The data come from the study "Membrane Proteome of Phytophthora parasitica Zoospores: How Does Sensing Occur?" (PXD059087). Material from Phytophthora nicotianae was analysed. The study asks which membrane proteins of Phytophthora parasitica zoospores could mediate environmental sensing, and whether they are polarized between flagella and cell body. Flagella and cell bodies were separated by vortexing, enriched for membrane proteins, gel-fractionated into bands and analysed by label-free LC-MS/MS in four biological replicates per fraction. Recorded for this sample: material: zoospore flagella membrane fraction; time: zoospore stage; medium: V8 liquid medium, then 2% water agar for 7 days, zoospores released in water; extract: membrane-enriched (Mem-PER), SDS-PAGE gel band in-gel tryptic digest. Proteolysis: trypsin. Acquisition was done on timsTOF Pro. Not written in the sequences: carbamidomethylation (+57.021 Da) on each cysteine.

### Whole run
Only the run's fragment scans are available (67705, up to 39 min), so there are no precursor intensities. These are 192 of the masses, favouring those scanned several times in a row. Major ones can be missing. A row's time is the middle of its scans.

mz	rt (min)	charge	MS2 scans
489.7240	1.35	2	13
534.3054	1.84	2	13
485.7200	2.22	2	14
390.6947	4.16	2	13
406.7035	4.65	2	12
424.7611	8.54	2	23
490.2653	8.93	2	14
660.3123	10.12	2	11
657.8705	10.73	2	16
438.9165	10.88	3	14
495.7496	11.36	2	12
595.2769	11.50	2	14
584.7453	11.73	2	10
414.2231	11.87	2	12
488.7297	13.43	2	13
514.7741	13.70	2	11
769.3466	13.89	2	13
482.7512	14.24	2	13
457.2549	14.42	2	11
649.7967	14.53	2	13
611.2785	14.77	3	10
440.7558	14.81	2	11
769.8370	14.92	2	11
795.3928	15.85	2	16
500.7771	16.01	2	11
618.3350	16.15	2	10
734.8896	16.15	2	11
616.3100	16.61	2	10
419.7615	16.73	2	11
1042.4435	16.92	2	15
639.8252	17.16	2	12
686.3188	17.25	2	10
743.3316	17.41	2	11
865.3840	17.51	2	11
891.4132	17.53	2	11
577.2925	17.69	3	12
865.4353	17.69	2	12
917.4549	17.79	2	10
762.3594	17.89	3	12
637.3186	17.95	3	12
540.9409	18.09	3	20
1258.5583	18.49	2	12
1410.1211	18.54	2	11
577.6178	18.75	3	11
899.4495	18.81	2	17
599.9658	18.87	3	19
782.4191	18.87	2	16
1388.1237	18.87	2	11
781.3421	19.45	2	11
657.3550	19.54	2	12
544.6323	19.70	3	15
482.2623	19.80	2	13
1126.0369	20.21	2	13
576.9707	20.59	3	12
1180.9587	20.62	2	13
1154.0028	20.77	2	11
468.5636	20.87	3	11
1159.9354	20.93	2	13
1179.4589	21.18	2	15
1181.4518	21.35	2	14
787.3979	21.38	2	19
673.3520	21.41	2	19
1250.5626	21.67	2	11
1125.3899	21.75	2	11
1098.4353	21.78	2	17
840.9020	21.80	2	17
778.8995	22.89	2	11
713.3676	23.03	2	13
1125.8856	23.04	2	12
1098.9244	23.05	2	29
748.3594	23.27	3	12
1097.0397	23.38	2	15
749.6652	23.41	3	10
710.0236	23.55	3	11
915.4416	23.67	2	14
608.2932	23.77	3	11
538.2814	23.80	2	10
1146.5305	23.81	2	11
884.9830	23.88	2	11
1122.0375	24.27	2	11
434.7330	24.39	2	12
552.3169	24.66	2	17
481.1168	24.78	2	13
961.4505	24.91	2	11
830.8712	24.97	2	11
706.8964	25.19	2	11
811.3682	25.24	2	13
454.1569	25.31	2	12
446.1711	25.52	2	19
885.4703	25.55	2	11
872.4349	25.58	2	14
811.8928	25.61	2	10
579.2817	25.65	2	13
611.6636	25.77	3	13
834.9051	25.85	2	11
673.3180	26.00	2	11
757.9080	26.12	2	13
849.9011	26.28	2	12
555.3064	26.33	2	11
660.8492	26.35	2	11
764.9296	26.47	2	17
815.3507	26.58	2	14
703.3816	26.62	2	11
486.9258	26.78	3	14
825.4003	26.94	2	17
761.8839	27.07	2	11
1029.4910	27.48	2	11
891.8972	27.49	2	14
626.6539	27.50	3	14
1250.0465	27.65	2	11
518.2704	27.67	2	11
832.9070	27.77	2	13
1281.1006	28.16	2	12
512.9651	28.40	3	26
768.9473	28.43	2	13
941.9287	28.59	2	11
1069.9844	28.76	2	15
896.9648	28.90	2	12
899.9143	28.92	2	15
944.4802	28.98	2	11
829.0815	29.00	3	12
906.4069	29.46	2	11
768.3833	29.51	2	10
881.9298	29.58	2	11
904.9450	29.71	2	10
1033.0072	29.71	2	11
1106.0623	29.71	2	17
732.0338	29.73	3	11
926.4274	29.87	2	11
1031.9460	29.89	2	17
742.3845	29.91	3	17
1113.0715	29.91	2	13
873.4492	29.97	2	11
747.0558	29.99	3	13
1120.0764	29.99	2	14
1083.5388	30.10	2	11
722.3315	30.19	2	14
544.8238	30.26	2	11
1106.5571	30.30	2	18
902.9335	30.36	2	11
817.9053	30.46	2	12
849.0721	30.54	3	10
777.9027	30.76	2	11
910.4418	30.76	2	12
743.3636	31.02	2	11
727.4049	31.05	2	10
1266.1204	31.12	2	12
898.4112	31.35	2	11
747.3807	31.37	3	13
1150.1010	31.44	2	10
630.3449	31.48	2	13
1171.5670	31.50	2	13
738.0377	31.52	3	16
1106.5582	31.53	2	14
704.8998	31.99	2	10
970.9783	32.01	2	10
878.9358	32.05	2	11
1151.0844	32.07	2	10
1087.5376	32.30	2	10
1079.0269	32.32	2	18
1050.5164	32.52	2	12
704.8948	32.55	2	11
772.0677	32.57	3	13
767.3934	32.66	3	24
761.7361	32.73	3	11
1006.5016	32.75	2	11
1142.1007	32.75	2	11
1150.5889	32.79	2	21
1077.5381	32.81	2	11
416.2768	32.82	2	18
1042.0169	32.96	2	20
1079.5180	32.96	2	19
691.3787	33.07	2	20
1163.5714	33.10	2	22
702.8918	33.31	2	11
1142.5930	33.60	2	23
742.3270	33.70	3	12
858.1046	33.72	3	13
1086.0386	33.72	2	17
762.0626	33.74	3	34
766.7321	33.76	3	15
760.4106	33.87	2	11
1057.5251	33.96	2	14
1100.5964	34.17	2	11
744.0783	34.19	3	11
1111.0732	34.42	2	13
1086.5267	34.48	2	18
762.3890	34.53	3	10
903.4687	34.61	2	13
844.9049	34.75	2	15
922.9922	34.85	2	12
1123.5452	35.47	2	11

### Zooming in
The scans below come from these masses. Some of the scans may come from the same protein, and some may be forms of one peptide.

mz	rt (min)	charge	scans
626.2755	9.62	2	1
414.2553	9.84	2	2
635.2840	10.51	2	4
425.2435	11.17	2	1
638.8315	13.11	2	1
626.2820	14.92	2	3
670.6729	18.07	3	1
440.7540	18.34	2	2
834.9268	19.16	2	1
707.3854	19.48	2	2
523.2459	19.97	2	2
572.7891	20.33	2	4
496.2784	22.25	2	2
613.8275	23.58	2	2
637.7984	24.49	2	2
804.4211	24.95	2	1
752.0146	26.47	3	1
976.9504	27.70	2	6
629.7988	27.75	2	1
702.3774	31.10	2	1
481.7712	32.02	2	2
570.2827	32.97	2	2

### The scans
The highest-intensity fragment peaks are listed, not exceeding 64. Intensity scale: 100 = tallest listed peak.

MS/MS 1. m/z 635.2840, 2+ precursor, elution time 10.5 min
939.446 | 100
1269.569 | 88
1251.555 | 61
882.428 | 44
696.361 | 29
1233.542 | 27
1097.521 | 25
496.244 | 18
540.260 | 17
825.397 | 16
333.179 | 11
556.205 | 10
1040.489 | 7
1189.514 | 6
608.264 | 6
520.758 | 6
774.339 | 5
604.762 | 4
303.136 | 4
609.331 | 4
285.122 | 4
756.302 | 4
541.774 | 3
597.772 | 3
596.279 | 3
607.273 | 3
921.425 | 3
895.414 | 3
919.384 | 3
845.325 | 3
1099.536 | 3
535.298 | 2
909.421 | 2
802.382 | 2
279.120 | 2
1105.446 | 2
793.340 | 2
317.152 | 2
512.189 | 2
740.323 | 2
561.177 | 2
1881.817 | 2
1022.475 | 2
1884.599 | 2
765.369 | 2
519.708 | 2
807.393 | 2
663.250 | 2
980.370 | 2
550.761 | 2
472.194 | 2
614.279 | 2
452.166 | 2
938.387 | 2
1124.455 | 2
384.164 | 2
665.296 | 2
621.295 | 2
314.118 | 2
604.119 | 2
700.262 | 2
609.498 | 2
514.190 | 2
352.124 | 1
Interpreted peaks: 333.179 is y3, 496.244 is y4, 520.758 is y10²⁺, 540.260 is y11-H2O²⁺, 556.205 is b7-H2O, 597.772 is y12-H2O²⁺, 609.331 is y5, 696.361 is y6, 774.339 is b9, 807.393 is y7-H2O, 825.397 is y7, 882.428 is y8, 919.384 is b10-H2O, 921.425 is y9-H2O, 939.446 is y9, 1022.475 is y10-H2O, 1040.489 is y10, 1097.521 is y11, 1105.446 is b12-H2O, 1269.569 is parent
Peptide call: GDGTGGESIYGEK, probability 99%

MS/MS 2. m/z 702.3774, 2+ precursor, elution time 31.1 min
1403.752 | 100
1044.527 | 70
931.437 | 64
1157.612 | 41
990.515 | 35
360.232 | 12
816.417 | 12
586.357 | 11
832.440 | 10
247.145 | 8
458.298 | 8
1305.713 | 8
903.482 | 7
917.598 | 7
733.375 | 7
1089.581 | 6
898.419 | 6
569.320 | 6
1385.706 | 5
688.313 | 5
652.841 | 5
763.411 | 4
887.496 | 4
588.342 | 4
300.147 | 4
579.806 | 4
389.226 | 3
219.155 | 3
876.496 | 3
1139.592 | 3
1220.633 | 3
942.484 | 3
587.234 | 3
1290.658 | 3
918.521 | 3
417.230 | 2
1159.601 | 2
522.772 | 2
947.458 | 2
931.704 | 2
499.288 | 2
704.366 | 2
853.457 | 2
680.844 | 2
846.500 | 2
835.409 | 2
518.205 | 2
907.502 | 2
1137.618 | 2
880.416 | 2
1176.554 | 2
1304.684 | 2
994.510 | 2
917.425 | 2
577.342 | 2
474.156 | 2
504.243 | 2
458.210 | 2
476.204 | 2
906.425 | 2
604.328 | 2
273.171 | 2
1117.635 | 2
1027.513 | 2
Interpreted peaks: 247.145 is b2, 360.232 is b3, 458.298 is y4, 522.772 is y9²⁺, 569.320 is y5-NH3, 586.357 is y5, 588.342 is b5, 652.841 is y11²⁺, 816.417 is y7, 931.437 is y8, 1027.513 is y9-NH3, 1044.527 is y9, 1139.592 is y10-H2O, 1157.612 is y10, 1304.684 is y11, 1403.752 is parent
Peptide call: VFILDDDQPTLK, probability 99%

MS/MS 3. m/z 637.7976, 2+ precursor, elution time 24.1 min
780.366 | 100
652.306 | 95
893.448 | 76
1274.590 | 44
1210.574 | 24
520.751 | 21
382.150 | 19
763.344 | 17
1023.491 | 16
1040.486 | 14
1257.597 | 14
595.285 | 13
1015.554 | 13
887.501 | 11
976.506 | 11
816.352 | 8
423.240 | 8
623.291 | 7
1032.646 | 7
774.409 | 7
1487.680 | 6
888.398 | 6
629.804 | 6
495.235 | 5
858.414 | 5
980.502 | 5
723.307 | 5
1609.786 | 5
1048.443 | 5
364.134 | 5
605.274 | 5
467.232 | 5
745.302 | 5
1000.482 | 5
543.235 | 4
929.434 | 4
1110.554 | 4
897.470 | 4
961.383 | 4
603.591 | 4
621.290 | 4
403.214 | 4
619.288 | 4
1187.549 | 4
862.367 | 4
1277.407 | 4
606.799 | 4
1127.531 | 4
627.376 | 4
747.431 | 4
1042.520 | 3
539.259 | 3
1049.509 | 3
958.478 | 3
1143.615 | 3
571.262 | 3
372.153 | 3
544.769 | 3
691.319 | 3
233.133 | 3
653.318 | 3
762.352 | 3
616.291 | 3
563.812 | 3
Interpreted peaks: 364.134 is b3-H2O, 382.150 is b3, 423.240 is y3, 467.232 is a4, 495.235 is b4, 520.751 is y9²⁺, 595.285 is y5, 605.274 is b5-H2O, 623.291 is b5, 652.306 is y6, 762.352 is y7-H2O, 763.344 is y7-NH3, 780.366 is y7, 893.448 is y8, 1040.486 is y9, 1187.549 is y10, 1274.590 is parent
Peptide call: SFM(ox)IQGGDFTR, probability 99%

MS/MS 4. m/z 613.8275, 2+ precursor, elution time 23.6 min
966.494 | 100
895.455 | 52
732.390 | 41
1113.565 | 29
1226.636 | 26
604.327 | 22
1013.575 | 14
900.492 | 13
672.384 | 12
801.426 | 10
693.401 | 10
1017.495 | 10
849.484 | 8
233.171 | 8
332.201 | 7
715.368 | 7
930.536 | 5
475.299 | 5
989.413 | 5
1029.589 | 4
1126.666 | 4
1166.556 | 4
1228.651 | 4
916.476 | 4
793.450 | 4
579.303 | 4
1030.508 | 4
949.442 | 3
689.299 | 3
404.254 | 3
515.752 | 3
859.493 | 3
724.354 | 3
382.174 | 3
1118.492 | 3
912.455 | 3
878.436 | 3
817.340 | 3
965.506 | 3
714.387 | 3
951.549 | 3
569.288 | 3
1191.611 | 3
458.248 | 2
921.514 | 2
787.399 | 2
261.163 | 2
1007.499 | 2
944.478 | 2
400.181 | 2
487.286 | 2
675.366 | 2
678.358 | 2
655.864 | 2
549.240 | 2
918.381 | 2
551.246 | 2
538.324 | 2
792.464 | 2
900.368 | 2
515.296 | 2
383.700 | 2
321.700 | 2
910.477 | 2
Interpreted peaks: 261.163 is b2, 332.201 is b3, 404.254 is y4, 475.299 is y5, 604.327 is y6, 714.387 is y7-H2O, 715.368 is y7-NH3, 732.390 is y7, 878.436 is y8-NH3, 895.455 is y8, 949.442 is b9-H2O, 966.494 is y9, 1113.565 is y10
Peptide call: LFAYQEAGSLK, probability 99%

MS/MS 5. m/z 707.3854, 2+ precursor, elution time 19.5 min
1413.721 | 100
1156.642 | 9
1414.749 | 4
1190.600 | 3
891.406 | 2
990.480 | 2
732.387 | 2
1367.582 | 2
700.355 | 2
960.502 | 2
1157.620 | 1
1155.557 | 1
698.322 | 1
Interpreted peaks: 732.387 is y8, 960.502 is y10, 1156.642 is y12
Peptide call: KEPVDLSGDGGVLK, probability 60%

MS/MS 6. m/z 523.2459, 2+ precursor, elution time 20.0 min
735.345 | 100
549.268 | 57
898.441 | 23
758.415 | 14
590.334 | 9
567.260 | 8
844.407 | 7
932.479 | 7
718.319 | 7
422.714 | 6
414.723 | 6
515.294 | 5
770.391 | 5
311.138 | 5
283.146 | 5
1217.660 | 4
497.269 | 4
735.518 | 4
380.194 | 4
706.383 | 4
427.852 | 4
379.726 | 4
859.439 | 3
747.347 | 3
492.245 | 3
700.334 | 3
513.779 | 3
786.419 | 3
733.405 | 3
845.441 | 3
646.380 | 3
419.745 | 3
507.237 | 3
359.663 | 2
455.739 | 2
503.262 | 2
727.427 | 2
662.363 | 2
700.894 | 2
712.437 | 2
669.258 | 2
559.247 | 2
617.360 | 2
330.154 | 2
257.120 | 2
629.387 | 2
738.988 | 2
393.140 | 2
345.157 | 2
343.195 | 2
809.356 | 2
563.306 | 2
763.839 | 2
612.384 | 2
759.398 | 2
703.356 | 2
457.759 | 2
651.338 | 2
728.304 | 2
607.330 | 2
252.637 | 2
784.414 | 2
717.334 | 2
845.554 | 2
Interpreted peaks: 283.146 is a2, 311.138 is b2, 345.157 is internal-WGT, 359.663 is y6-NH3²⁺, 492.245 is y4, 549.268 is y5, 717.334 is y6-H2O, 718.319 is y6-NH3, 735.345 is y6
Peptide call: FYWGTSER, probability 90%

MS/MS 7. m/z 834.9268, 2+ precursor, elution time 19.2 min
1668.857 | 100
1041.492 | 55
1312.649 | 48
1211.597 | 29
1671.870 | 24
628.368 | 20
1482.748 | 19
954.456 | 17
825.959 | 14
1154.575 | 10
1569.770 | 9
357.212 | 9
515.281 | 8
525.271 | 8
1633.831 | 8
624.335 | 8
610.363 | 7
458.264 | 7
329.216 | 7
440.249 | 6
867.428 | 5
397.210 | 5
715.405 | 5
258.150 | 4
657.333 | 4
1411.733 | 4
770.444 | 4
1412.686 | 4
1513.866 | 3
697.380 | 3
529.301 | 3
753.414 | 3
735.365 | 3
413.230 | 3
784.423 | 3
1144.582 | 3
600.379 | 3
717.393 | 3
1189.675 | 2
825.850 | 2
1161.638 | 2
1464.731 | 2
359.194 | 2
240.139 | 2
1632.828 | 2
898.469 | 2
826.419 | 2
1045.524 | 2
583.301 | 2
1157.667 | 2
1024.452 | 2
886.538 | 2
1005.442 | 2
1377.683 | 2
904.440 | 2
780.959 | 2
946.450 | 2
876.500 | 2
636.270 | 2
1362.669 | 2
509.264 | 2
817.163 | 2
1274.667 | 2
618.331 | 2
Interpreted peaks: 240.139 is b3-H2O, 258.150 is b3, 357.212 is b4, 359.194 is internal-SAVT, 397.210 is y3, 440.249 is b5-H2O, 458.264 is b5, 515.281 is b6, 525.271 is y4, 600.379 is a7, 610.363 is b7-H2O, 624.335 is y5, 628.368 is b7, 697.380 is b8-H2O, 715.405 is b8, 735.365 is y6-H2O, 784.423 is b9-H2O, 826.419 is parent-NH3²⁺, 867.428 is y7, 898.469 is b10-H2O, 954.456 is y8, 1024.452 is y9-NH3, 1041.492 is y9, 1045.524 is b11, 1144.582 is b12, 1154.575 is y10, 1211.597 is y11, 1312.649 is y12, 1411.733 is y13, 1464.731 is y14-H2O, 1482.748 is y14, 1569.770 is y15, 1668.857 is parent
Peptide call: VSAVTGISSNEVQYSK, probability 99%

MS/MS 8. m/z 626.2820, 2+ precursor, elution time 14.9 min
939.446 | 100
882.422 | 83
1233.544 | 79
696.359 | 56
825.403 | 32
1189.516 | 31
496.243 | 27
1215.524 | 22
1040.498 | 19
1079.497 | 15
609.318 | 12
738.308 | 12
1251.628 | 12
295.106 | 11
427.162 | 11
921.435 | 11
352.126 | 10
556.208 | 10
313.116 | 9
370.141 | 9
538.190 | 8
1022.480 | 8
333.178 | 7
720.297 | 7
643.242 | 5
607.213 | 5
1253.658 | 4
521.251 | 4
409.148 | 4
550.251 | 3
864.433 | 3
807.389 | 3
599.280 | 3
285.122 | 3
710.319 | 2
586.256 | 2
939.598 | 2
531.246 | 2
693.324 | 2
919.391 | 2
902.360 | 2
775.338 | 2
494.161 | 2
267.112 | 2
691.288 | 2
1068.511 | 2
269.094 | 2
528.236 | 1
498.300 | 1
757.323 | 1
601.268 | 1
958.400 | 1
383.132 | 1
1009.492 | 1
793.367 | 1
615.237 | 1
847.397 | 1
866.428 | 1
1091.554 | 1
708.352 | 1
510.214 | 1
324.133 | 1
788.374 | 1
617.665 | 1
Interpreted peaks: 285.122 is a4, 295.106 is b4-H2O, 313.116 is b4, 333.178 is y3, 352.126 is b5-H2O, 370.141 is b5, 409.148 is b6-H2O, 427.162 is b6, 496.243 is y4, 538.190 is b7-H2O, 556.208 is b7, 609.318 is y5, 615.237 is a8, 643.242 is b8, 696.359 is y6, 738.308 is b9-H2O, 807.389 is y7-H2O, 825.403 is y7, 882.422 is y8, 919.391 is b10, 921.435 is y9-H2O, 939.446 is y9, 958.400 is b11-H2O, 1022.480 is y10-H2O, 1040.498 is y10, 1079.497 is y11-H2O
Peptide call: GD(-h2o)GTGGESIYGEK, probability 45%; alternatively GDGT(-h2o)GGESIYGEK, probability 40%

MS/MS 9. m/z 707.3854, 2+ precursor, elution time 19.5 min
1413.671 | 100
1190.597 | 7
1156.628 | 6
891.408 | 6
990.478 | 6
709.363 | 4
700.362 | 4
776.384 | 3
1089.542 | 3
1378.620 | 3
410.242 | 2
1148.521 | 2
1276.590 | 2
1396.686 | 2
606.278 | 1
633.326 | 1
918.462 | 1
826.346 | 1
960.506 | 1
Interpreted peaks: 960.506 is y10, 1156.628 is y12
Peptide call: KEPVDLSGDGGVLK, probability 60%

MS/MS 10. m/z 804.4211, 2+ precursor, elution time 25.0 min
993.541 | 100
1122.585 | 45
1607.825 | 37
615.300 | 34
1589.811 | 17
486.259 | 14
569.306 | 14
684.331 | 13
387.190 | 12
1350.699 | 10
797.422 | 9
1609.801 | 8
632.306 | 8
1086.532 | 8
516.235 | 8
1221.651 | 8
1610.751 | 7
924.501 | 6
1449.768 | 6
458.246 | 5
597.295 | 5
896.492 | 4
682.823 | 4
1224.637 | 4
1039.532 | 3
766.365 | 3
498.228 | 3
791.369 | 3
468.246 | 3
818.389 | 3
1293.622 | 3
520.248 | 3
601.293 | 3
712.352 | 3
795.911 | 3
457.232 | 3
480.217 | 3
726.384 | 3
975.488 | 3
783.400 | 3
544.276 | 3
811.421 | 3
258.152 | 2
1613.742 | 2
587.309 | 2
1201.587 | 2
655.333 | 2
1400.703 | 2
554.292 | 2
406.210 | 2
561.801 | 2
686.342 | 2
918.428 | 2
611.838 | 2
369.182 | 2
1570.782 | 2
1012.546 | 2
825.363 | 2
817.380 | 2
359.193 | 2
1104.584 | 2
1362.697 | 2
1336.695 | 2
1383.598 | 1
Interpreted peaks: 359.193 is a4, 369.182 is b4-H2O, 387.190 is b4, 457.232 is internal-VEVE, 468.246 is b5-H2O, 486.259 is b5, 561.801 is y10²⁺, 569.306 is y5, 587.309 is a6, 597.295 is b6-H2O, 615.300 is b6, 684.331 is y6, 712.352 is b7, 795.911 is parent-NH3²⁺, 797.422 is y7, 811.421 is b8, 896.492 is y8, 924.501 is b9, 993.541 is y9, 1039.532 is b10, 1104.584 is y10-H2O, 1122.585 is y10, 1221.651 is y11, 1350.699 is y12, 1449.768 is y13, 1607.825 is parent
Peptide call: SAVEVEPVLDPNNPK, probability 99%

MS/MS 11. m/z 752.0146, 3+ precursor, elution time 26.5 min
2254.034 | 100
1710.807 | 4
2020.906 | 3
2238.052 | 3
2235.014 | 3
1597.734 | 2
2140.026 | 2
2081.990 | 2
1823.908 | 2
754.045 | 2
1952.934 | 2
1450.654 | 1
Interpreted peaks: 1450.654 is y14, 1597.734 is y15, 1710.807 is y16, 1823.908 is y17, 1952.934 is y18, 2020.906 is b19, 2081.990 is y19, 2254.034 is parent
Peptide call: DGEEILFHHEGGVDVGDVDSK, probability 90%

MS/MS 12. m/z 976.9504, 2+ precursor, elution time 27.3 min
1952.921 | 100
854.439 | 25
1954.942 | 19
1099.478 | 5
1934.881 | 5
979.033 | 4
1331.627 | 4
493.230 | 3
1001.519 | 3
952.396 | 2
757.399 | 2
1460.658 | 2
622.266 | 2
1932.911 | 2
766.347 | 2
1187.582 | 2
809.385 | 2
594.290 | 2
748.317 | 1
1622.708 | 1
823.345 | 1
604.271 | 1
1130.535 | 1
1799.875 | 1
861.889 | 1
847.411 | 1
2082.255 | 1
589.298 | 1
Interpreted peaks: 493.230 is b4, 589.298 is y5, 594.290 is y11²⁺, 604.271 is b5-H2O, 622.266 is b5, 748.317 is b7-H2O, 757.399 is y7, 823.345 is b8, 854.439 is y8, 861.889 is y16²⁺, 952.396 is b9, 1001.519 is y9, 1099.478 is b10, 1130.535 is y10, 1187.582 is y11, 1331.627 is y13, 1460.658 is y14
Peptide call: ETYVEGSGEFPPAGDEIR, probability 99%

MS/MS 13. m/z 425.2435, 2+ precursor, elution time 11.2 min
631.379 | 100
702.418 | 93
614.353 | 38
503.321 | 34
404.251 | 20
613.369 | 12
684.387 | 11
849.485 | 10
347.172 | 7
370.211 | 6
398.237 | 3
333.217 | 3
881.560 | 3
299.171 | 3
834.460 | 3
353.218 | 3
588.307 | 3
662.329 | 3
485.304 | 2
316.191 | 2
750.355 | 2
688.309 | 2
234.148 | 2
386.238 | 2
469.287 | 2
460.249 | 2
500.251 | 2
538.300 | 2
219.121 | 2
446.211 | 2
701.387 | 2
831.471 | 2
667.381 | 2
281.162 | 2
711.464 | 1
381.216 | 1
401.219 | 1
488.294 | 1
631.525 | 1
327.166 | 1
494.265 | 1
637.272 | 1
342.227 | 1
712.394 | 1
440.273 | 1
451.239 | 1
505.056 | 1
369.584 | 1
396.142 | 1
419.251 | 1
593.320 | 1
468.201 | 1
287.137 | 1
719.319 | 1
Interpreted peaks: 234.148 is y2, 299.171 is internal-AQV, 316.191 is y6²⁺, 333.217 is y3, 347.172 is b3, 370.211 is internal-AQVA, 386.238 is y4-H2O, 404.251 is y4, 485.304 is y5-H2O, 500.251 is b5-NH3, 503.321 is y5, 613.369 is y6-H2O, 614.353 is y6-NH3, 631.379 is y6, 702.418 is y7, 849.485 is parent
Peptide call: FAQVAVSK, probability 99%

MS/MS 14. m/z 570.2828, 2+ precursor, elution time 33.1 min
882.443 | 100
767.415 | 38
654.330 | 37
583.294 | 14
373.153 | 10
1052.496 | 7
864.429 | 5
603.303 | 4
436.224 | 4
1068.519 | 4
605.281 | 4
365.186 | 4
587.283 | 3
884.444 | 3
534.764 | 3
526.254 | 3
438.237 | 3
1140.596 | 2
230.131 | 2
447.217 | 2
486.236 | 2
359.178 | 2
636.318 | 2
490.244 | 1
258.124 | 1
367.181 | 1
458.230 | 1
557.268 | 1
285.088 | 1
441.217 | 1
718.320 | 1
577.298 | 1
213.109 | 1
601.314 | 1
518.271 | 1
Interpreted peaks: 230.131 is a2, 258.124 is b2, 365.186 is y3, 373.153 is b3, 436.224 is y4, 486.236 is b4, 526.254 is y9-NH3²⁺, 534.764 is y9²⁺, 557.268 is b5, 583.294 is y5, 636.318 is y6-H2O, 654.330 is y6, 767.415 is y7, 864.429 is y8-H2O, 882.443 is y8, 1068.519 is y9
Peptide call: AWDLAFASMK, probability 99%

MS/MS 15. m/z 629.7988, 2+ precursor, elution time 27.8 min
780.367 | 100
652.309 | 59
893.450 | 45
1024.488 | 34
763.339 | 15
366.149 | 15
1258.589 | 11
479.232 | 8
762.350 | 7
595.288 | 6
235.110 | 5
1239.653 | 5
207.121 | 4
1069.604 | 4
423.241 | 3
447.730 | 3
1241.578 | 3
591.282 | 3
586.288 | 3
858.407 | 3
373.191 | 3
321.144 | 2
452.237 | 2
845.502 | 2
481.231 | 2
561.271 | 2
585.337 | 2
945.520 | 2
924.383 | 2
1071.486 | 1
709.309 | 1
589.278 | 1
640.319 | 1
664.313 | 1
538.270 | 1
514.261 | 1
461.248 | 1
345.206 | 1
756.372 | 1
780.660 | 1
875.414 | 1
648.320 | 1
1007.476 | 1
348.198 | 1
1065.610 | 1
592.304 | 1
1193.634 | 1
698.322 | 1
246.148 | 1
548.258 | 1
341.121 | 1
Against scan 3, this peptide measures about 16.00 Da lighter. Recurring here: scan 3's y3, y5, y6, y7 and y8. Shifted by that mass: scan 3's b3 to 366.149, b4 to 479.232, y9 to 1024.488.
Interpreted peaks: 235.110 is b2, 366.149 is b3, 373.191 is internal-MIQ, 423.241 is y3, 479.232 is b4, 538.270 is y4, 586.288 is y10²⁺, 589.278 is b5-H2O, 595.288 is y5, 652.309 is y6, 664.313 is b6, 762.350 is y7-H2O, 763.339 is y7-NH3, 780.367 is y7, 893.450 is y8, 1007.476 is y9-NH3, 1024.488 is y9, 1258.589 is parent
Peptide call: SFMIQGGDFTR, probability 99%

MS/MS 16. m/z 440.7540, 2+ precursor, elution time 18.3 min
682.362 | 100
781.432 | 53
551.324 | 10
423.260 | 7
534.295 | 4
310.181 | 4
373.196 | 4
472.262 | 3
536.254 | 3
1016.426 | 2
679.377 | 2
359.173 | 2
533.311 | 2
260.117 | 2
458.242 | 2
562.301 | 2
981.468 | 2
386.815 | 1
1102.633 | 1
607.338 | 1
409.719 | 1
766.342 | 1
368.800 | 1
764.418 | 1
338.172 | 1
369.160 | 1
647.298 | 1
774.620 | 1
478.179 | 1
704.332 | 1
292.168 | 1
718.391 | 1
Interpreted peaks: 292.168 is y2-H2O, 310.181 is y2, 423.260 is y3, 458.242 is b4, 472.262 is internal-VMQL, 533.311 is y4-H2O, 534.295 is y4-NH3, 536.254 is internal-MQLY, 551.324 is y4, 682.362 is y5, 781.432 is y6
Peptide call: VVMQLYK, probability 99%

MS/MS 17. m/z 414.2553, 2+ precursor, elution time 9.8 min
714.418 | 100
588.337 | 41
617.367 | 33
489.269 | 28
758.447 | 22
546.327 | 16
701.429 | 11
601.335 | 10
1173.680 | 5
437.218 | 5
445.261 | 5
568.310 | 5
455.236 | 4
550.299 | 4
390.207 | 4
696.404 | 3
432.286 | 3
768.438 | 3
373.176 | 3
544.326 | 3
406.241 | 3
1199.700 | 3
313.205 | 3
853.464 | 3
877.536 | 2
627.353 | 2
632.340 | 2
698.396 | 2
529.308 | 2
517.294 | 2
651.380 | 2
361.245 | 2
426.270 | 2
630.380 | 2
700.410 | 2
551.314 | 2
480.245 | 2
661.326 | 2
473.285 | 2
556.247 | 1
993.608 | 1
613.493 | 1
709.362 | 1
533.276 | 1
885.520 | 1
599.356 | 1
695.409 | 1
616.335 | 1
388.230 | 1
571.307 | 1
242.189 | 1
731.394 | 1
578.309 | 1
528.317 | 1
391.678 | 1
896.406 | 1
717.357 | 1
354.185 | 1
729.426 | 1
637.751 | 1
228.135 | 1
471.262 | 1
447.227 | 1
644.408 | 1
Interpreted peaks: 242.189 is y2-H2O, 361.245 is y3, 432.286 is y4, 528.317 is y5-H2O, 529.308 is y5-NH3, 546.327 is y5, 550.299 is b6-H2O, 568.310 is b6, 599.356 is y6-H2O, 617.367 is y6, 696.404 is y7-H2O, 714.418 is y7
Peptide call: IPANATLK, probability 99%

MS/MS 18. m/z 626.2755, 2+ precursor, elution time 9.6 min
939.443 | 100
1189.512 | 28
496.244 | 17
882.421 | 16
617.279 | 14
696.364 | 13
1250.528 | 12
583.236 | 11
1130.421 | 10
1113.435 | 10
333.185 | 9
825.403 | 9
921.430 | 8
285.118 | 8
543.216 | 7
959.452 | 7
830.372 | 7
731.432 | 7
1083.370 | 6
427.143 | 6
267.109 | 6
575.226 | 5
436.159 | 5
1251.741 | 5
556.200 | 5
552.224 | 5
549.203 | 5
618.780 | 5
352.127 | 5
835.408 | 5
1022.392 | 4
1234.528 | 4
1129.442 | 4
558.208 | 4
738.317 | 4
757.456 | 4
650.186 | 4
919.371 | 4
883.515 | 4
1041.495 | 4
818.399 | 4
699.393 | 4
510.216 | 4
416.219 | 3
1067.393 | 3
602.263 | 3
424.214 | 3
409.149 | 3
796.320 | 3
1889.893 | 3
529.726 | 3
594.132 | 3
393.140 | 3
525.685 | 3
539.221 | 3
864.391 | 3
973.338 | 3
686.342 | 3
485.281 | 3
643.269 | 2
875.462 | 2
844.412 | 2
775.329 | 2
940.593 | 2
Relative to scan 1, the neutral mass is about 18.02 Da lighter. Shared peaks include that scan's y4, y6, y7, y8 and y9.
Interpreted peaks: 352.127 is b5-H2O, 409.149 is b6-H2O, 496.244 is y4, 556.200 is b7, 617.279 is parent-H2O²⁺, 696.364 is y6, 738.317 is b9-H2O, 825.403 is y7, 882.421 is y8, 919.371 is b10, 921.430 is y9-H2O, 939.443 is y9
Peptide call: GD(-h2o)GTGGESIYGEK, probability 50%; alternatively GDGT(-h2o)GGESIYGEK, probability 35%

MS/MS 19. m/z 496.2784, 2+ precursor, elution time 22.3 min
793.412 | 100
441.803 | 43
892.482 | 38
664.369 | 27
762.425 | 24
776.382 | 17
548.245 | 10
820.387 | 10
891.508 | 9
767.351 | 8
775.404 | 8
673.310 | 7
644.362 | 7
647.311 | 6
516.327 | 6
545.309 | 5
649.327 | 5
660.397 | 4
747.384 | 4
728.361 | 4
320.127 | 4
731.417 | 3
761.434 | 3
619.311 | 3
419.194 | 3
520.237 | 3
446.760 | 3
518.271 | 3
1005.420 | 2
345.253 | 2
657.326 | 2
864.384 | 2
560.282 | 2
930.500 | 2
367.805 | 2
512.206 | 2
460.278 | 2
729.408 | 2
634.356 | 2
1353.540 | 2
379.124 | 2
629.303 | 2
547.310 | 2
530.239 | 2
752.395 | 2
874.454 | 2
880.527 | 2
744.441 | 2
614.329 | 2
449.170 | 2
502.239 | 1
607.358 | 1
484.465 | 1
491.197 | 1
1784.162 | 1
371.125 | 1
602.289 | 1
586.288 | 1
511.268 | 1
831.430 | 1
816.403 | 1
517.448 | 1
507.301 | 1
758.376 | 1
Interpreted peaks: 320.127 is internal-GFD, 345.253 is y3, 419.194 is internal-GFDV, 449.170 is internal-EGFD, 460.278 is y4, 619.311 is a6, 647.311 is b6, 664.369 is y6, 728.361 is b7-H2O, 775.404 is y7-H2O, 776.382 is y7-NH3, 793.412 is y7, 892.482 is y8
Peptide call: VVEGFDVVK, probability 95%

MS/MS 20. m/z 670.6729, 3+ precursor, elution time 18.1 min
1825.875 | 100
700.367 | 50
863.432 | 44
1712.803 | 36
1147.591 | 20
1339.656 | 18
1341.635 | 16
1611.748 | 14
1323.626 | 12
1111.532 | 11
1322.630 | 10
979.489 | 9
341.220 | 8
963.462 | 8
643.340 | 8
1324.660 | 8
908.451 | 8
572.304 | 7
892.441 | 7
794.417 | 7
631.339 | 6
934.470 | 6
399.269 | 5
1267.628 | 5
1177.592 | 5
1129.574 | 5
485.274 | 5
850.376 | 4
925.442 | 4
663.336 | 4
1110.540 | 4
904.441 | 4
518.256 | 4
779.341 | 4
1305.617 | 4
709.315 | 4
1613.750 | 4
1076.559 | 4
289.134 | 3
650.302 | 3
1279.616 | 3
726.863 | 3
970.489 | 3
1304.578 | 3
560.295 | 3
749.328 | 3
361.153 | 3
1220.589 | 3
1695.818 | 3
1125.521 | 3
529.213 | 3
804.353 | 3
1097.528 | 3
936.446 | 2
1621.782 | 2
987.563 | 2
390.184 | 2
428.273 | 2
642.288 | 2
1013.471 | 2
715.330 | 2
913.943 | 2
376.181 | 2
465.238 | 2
Interpreted peaks: 289.134 is internal-CK, 341.220 is y3, 390.184 is internal-TCK, 485.274 is y5, 572.304 is y6, 643.340 is y7, 700.367 is y8, 863.432 is y9, 904.441 is y17-H2O²⁺, 934.470 is y10, 1076.559 is b9, 1097.528 is y11, 1129.574 is b10-H2O, 1147.591 is b10, 1305.617 is y13-H2O, 1323.626 is y13, 1611.748 is y15, 1712.803 is y16, 1825.875 is y17
Peptide call: AILTCKPEYAYGASGSPPK, probability 99%

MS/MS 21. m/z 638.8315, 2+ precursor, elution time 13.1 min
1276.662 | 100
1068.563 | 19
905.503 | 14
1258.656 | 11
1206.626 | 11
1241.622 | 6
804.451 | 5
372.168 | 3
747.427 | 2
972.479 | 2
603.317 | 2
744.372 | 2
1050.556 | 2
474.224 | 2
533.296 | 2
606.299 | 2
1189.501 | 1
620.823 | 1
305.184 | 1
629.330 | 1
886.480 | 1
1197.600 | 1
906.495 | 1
Interpreted peaks: 305.184 is y3, 372.168 is b3, 533.296 is y5, 603.317 is y11²⁺, 744.372 is b7, 747.427 is y7, 804.451 is y8, 905.503 is y9, 972.479 is b9, 1050.556 is y10-H2O, 1068.563 is y10, 1276.662 is parent
Peptide call: AHYTGTLLDGTK, probability 99%

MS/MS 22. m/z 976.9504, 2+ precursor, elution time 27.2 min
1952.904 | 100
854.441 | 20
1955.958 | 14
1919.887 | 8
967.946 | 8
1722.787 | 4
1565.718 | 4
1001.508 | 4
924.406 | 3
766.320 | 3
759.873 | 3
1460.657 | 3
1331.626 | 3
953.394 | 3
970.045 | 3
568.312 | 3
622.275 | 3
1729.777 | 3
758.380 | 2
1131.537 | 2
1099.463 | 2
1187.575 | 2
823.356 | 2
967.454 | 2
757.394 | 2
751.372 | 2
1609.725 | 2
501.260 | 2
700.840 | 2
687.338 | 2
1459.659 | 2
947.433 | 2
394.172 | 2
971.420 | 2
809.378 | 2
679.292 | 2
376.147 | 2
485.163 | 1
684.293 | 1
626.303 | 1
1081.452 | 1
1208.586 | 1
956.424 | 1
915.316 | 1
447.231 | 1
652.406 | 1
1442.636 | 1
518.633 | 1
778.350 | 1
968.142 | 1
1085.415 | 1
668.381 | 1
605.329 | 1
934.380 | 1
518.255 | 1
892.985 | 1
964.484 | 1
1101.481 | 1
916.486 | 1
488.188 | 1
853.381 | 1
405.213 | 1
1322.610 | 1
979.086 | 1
The same precursor as scan 12 and at about the same time. Recurring here: that scan's b8, b10, y7, y8, y9, y11, y13 and y14.
Interpreted peaks: 376.147 is b3-H2O, 501.260 is y9²⁺, 622.275 is b5, 679.292 is b6, 757.394 is y7, 766.320 is b7, 823.356 is b8, 853.381 is y16-NH3²⁺, 854.441 is y8, 934.380 is b9-H2O, 967.946 is parent-H2O²⁺, 1001.508 is y9, 1081.452 is b10-H2O, 1099.463 is b10, 1187.575 is y11, 1331.626 is y13, 1442.636 is y14-H2O, 1460.657 is y14, 1722.787 is y16, 1952.904 is parent
Peptide call: ETYVEGSGEFPPAGDEIR, probability 99%

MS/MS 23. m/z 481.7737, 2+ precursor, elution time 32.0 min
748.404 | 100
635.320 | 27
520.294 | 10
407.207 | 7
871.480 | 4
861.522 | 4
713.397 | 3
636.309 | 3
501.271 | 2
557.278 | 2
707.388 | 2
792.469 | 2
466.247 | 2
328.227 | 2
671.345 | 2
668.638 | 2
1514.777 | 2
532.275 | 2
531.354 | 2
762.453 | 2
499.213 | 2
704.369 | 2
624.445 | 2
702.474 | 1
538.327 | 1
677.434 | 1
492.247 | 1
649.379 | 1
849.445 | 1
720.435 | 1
Interpreted peaks: 328.227 is b3, 407.207 is y3, 520.294 is y4, 538.327 is b5-H2O, 635.320 is y5, 748.404 is y6
Peptide call: TILDLMTR, probability 98%

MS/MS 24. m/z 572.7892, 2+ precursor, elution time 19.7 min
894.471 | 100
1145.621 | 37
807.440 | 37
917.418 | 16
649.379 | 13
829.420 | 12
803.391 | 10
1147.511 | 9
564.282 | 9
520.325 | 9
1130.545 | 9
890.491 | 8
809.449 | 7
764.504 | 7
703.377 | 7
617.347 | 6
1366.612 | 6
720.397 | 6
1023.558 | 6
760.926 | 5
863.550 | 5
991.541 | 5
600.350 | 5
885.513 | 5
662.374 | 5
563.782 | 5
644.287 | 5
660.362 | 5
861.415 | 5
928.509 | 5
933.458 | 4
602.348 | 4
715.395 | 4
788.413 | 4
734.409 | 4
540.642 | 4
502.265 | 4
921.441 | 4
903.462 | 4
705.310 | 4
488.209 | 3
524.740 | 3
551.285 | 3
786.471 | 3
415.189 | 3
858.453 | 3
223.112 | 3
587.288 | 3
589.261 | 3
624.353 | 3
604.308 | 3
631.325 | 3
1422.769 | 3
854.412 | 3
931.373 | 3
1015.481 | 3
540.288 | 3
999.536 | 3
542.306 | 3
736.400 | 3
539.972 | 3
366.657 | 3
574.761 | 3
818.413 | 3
Interpreted peaks: 223.112 is a2, 520.325 is y4, 563.782 is parent-H2O²⁺, 703.377 is y6-NH3, 720.397 is y6, 807.440 is y7, 894.471 is y8
Peptide call: SYSSAEFVVR, probability 99%

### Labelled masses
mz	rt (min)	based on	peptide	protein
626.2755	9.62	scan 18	GD(-h2o)GTGGESIYGEK (site uncertain)	peptidylprolyl isomerase (A0A0W8D189)
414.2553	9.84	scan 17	IPANATLK	peptidylprolyl isomerase (A0A0W8D189)
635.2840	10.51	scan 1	GDGTGGESIYGEK	peptidylprolyl isomerase (A0A0W8D189)
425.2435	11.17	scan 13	FAQVAVSK	ATP-citrate synthase (A0A0W8E0I8)
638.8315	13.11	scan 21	AHYTGTLLDGTK	peptidylprolyl isomerase (A0A0W8D189)
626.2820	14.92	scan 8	GD(-h2o)GTGGESIYGEK (site uncertain)	peptidylprolyl isomerase (A0A0W8D189)
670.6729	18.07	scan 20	AILTCKPEYAYGASGSPPK	peptidylprolyl isomerase (A0A0W8D189)
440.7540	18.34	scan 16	VVMQLYK	peptidylprolyl isomerase (A0A0W8D189)
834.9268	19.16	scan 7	VSAVTGISSNEVQYSK	Extracellular matrix protein 3 (A0A0W8C794)
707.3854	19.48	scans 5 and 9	KEPVDLSGDGGVLK (uncertain)	peptidylprolyl isomerase (A0A0W8D189), if the peptide is right
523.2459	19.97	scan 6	FYWGTSER	ATP-citrate synthase (A0A0W8E0I8)
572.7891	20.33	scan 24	SYSSAEFVVR	Extracellular matrix protein 3 (A0A0W8C794)
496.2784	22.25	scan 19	VVEGFDVVK	peptidylprolyl isomerase (A0A0W8D189)
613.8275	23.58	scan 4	LFAYQEAGSLK	Extracellular matrix protein 3 (A0A0W8C794)
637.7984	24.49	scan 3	SFM(ox)IQGGDFTR	peptidylprolyl isomerase (A0A0W8D189)
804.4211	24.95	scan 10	SAVEVEPVLDPNNPK	peptidylprolyl isomerase (A0A0W8D189)
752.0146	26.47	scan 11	DGEEILFHHEGGVDVGDVDSK	ATP-citrate synthase (A0A0W8E0I8)
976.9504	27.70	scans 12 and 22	ETYVEGSGEFPPAGDEIR	peptidylprolyl isomerase (A0A0W8D189)
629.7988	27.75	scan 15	SFMIQGGDFTR	peptidylprolyl isomerase (A0A0W8D189)
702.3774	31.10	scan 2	VFILDDDQPTLK	Extracellular matrix protein 3 (A0A0W8C794)
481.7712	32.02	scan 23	TILDLMTR	ATP-citrate synthase (A0A0W8E0I8)
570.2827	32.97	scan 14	AWDLAFASMK	peptidylprolyl isomerase (A0A0W8D189)

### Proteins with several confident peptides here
- Scans 1, 3, 8, 10, 12, 14, 15, 16, 17, 18, 19, 20, 21 and 22: 10 peptides of peptidylprolyl isomerase (AM587_10012522, A0A0W8D189). These scans cover residues 21-50, 73-82, 87-113, 295-309, 324-330, 370-393 and 443-451 of its 478 residues. Scans 5 and 9 may belong here too.
- Scans 2, 4, 7 and 24: 4 peptides of Extracellular matrix protein 3 (AM587_10011733, A0A0W8C794). These scans cover residues 529-540, 616-631, 1614-1623 and 1938-1948 of its 2033 residues.
- Scans 6, 11, 13 and 23: 4 peptides of ATP-citrate synthase (AM587_10007636, A0A0W8E0I8). These scans cover residues 28-35, 137-157, 331-338 and 547-554 of its 1105 residues.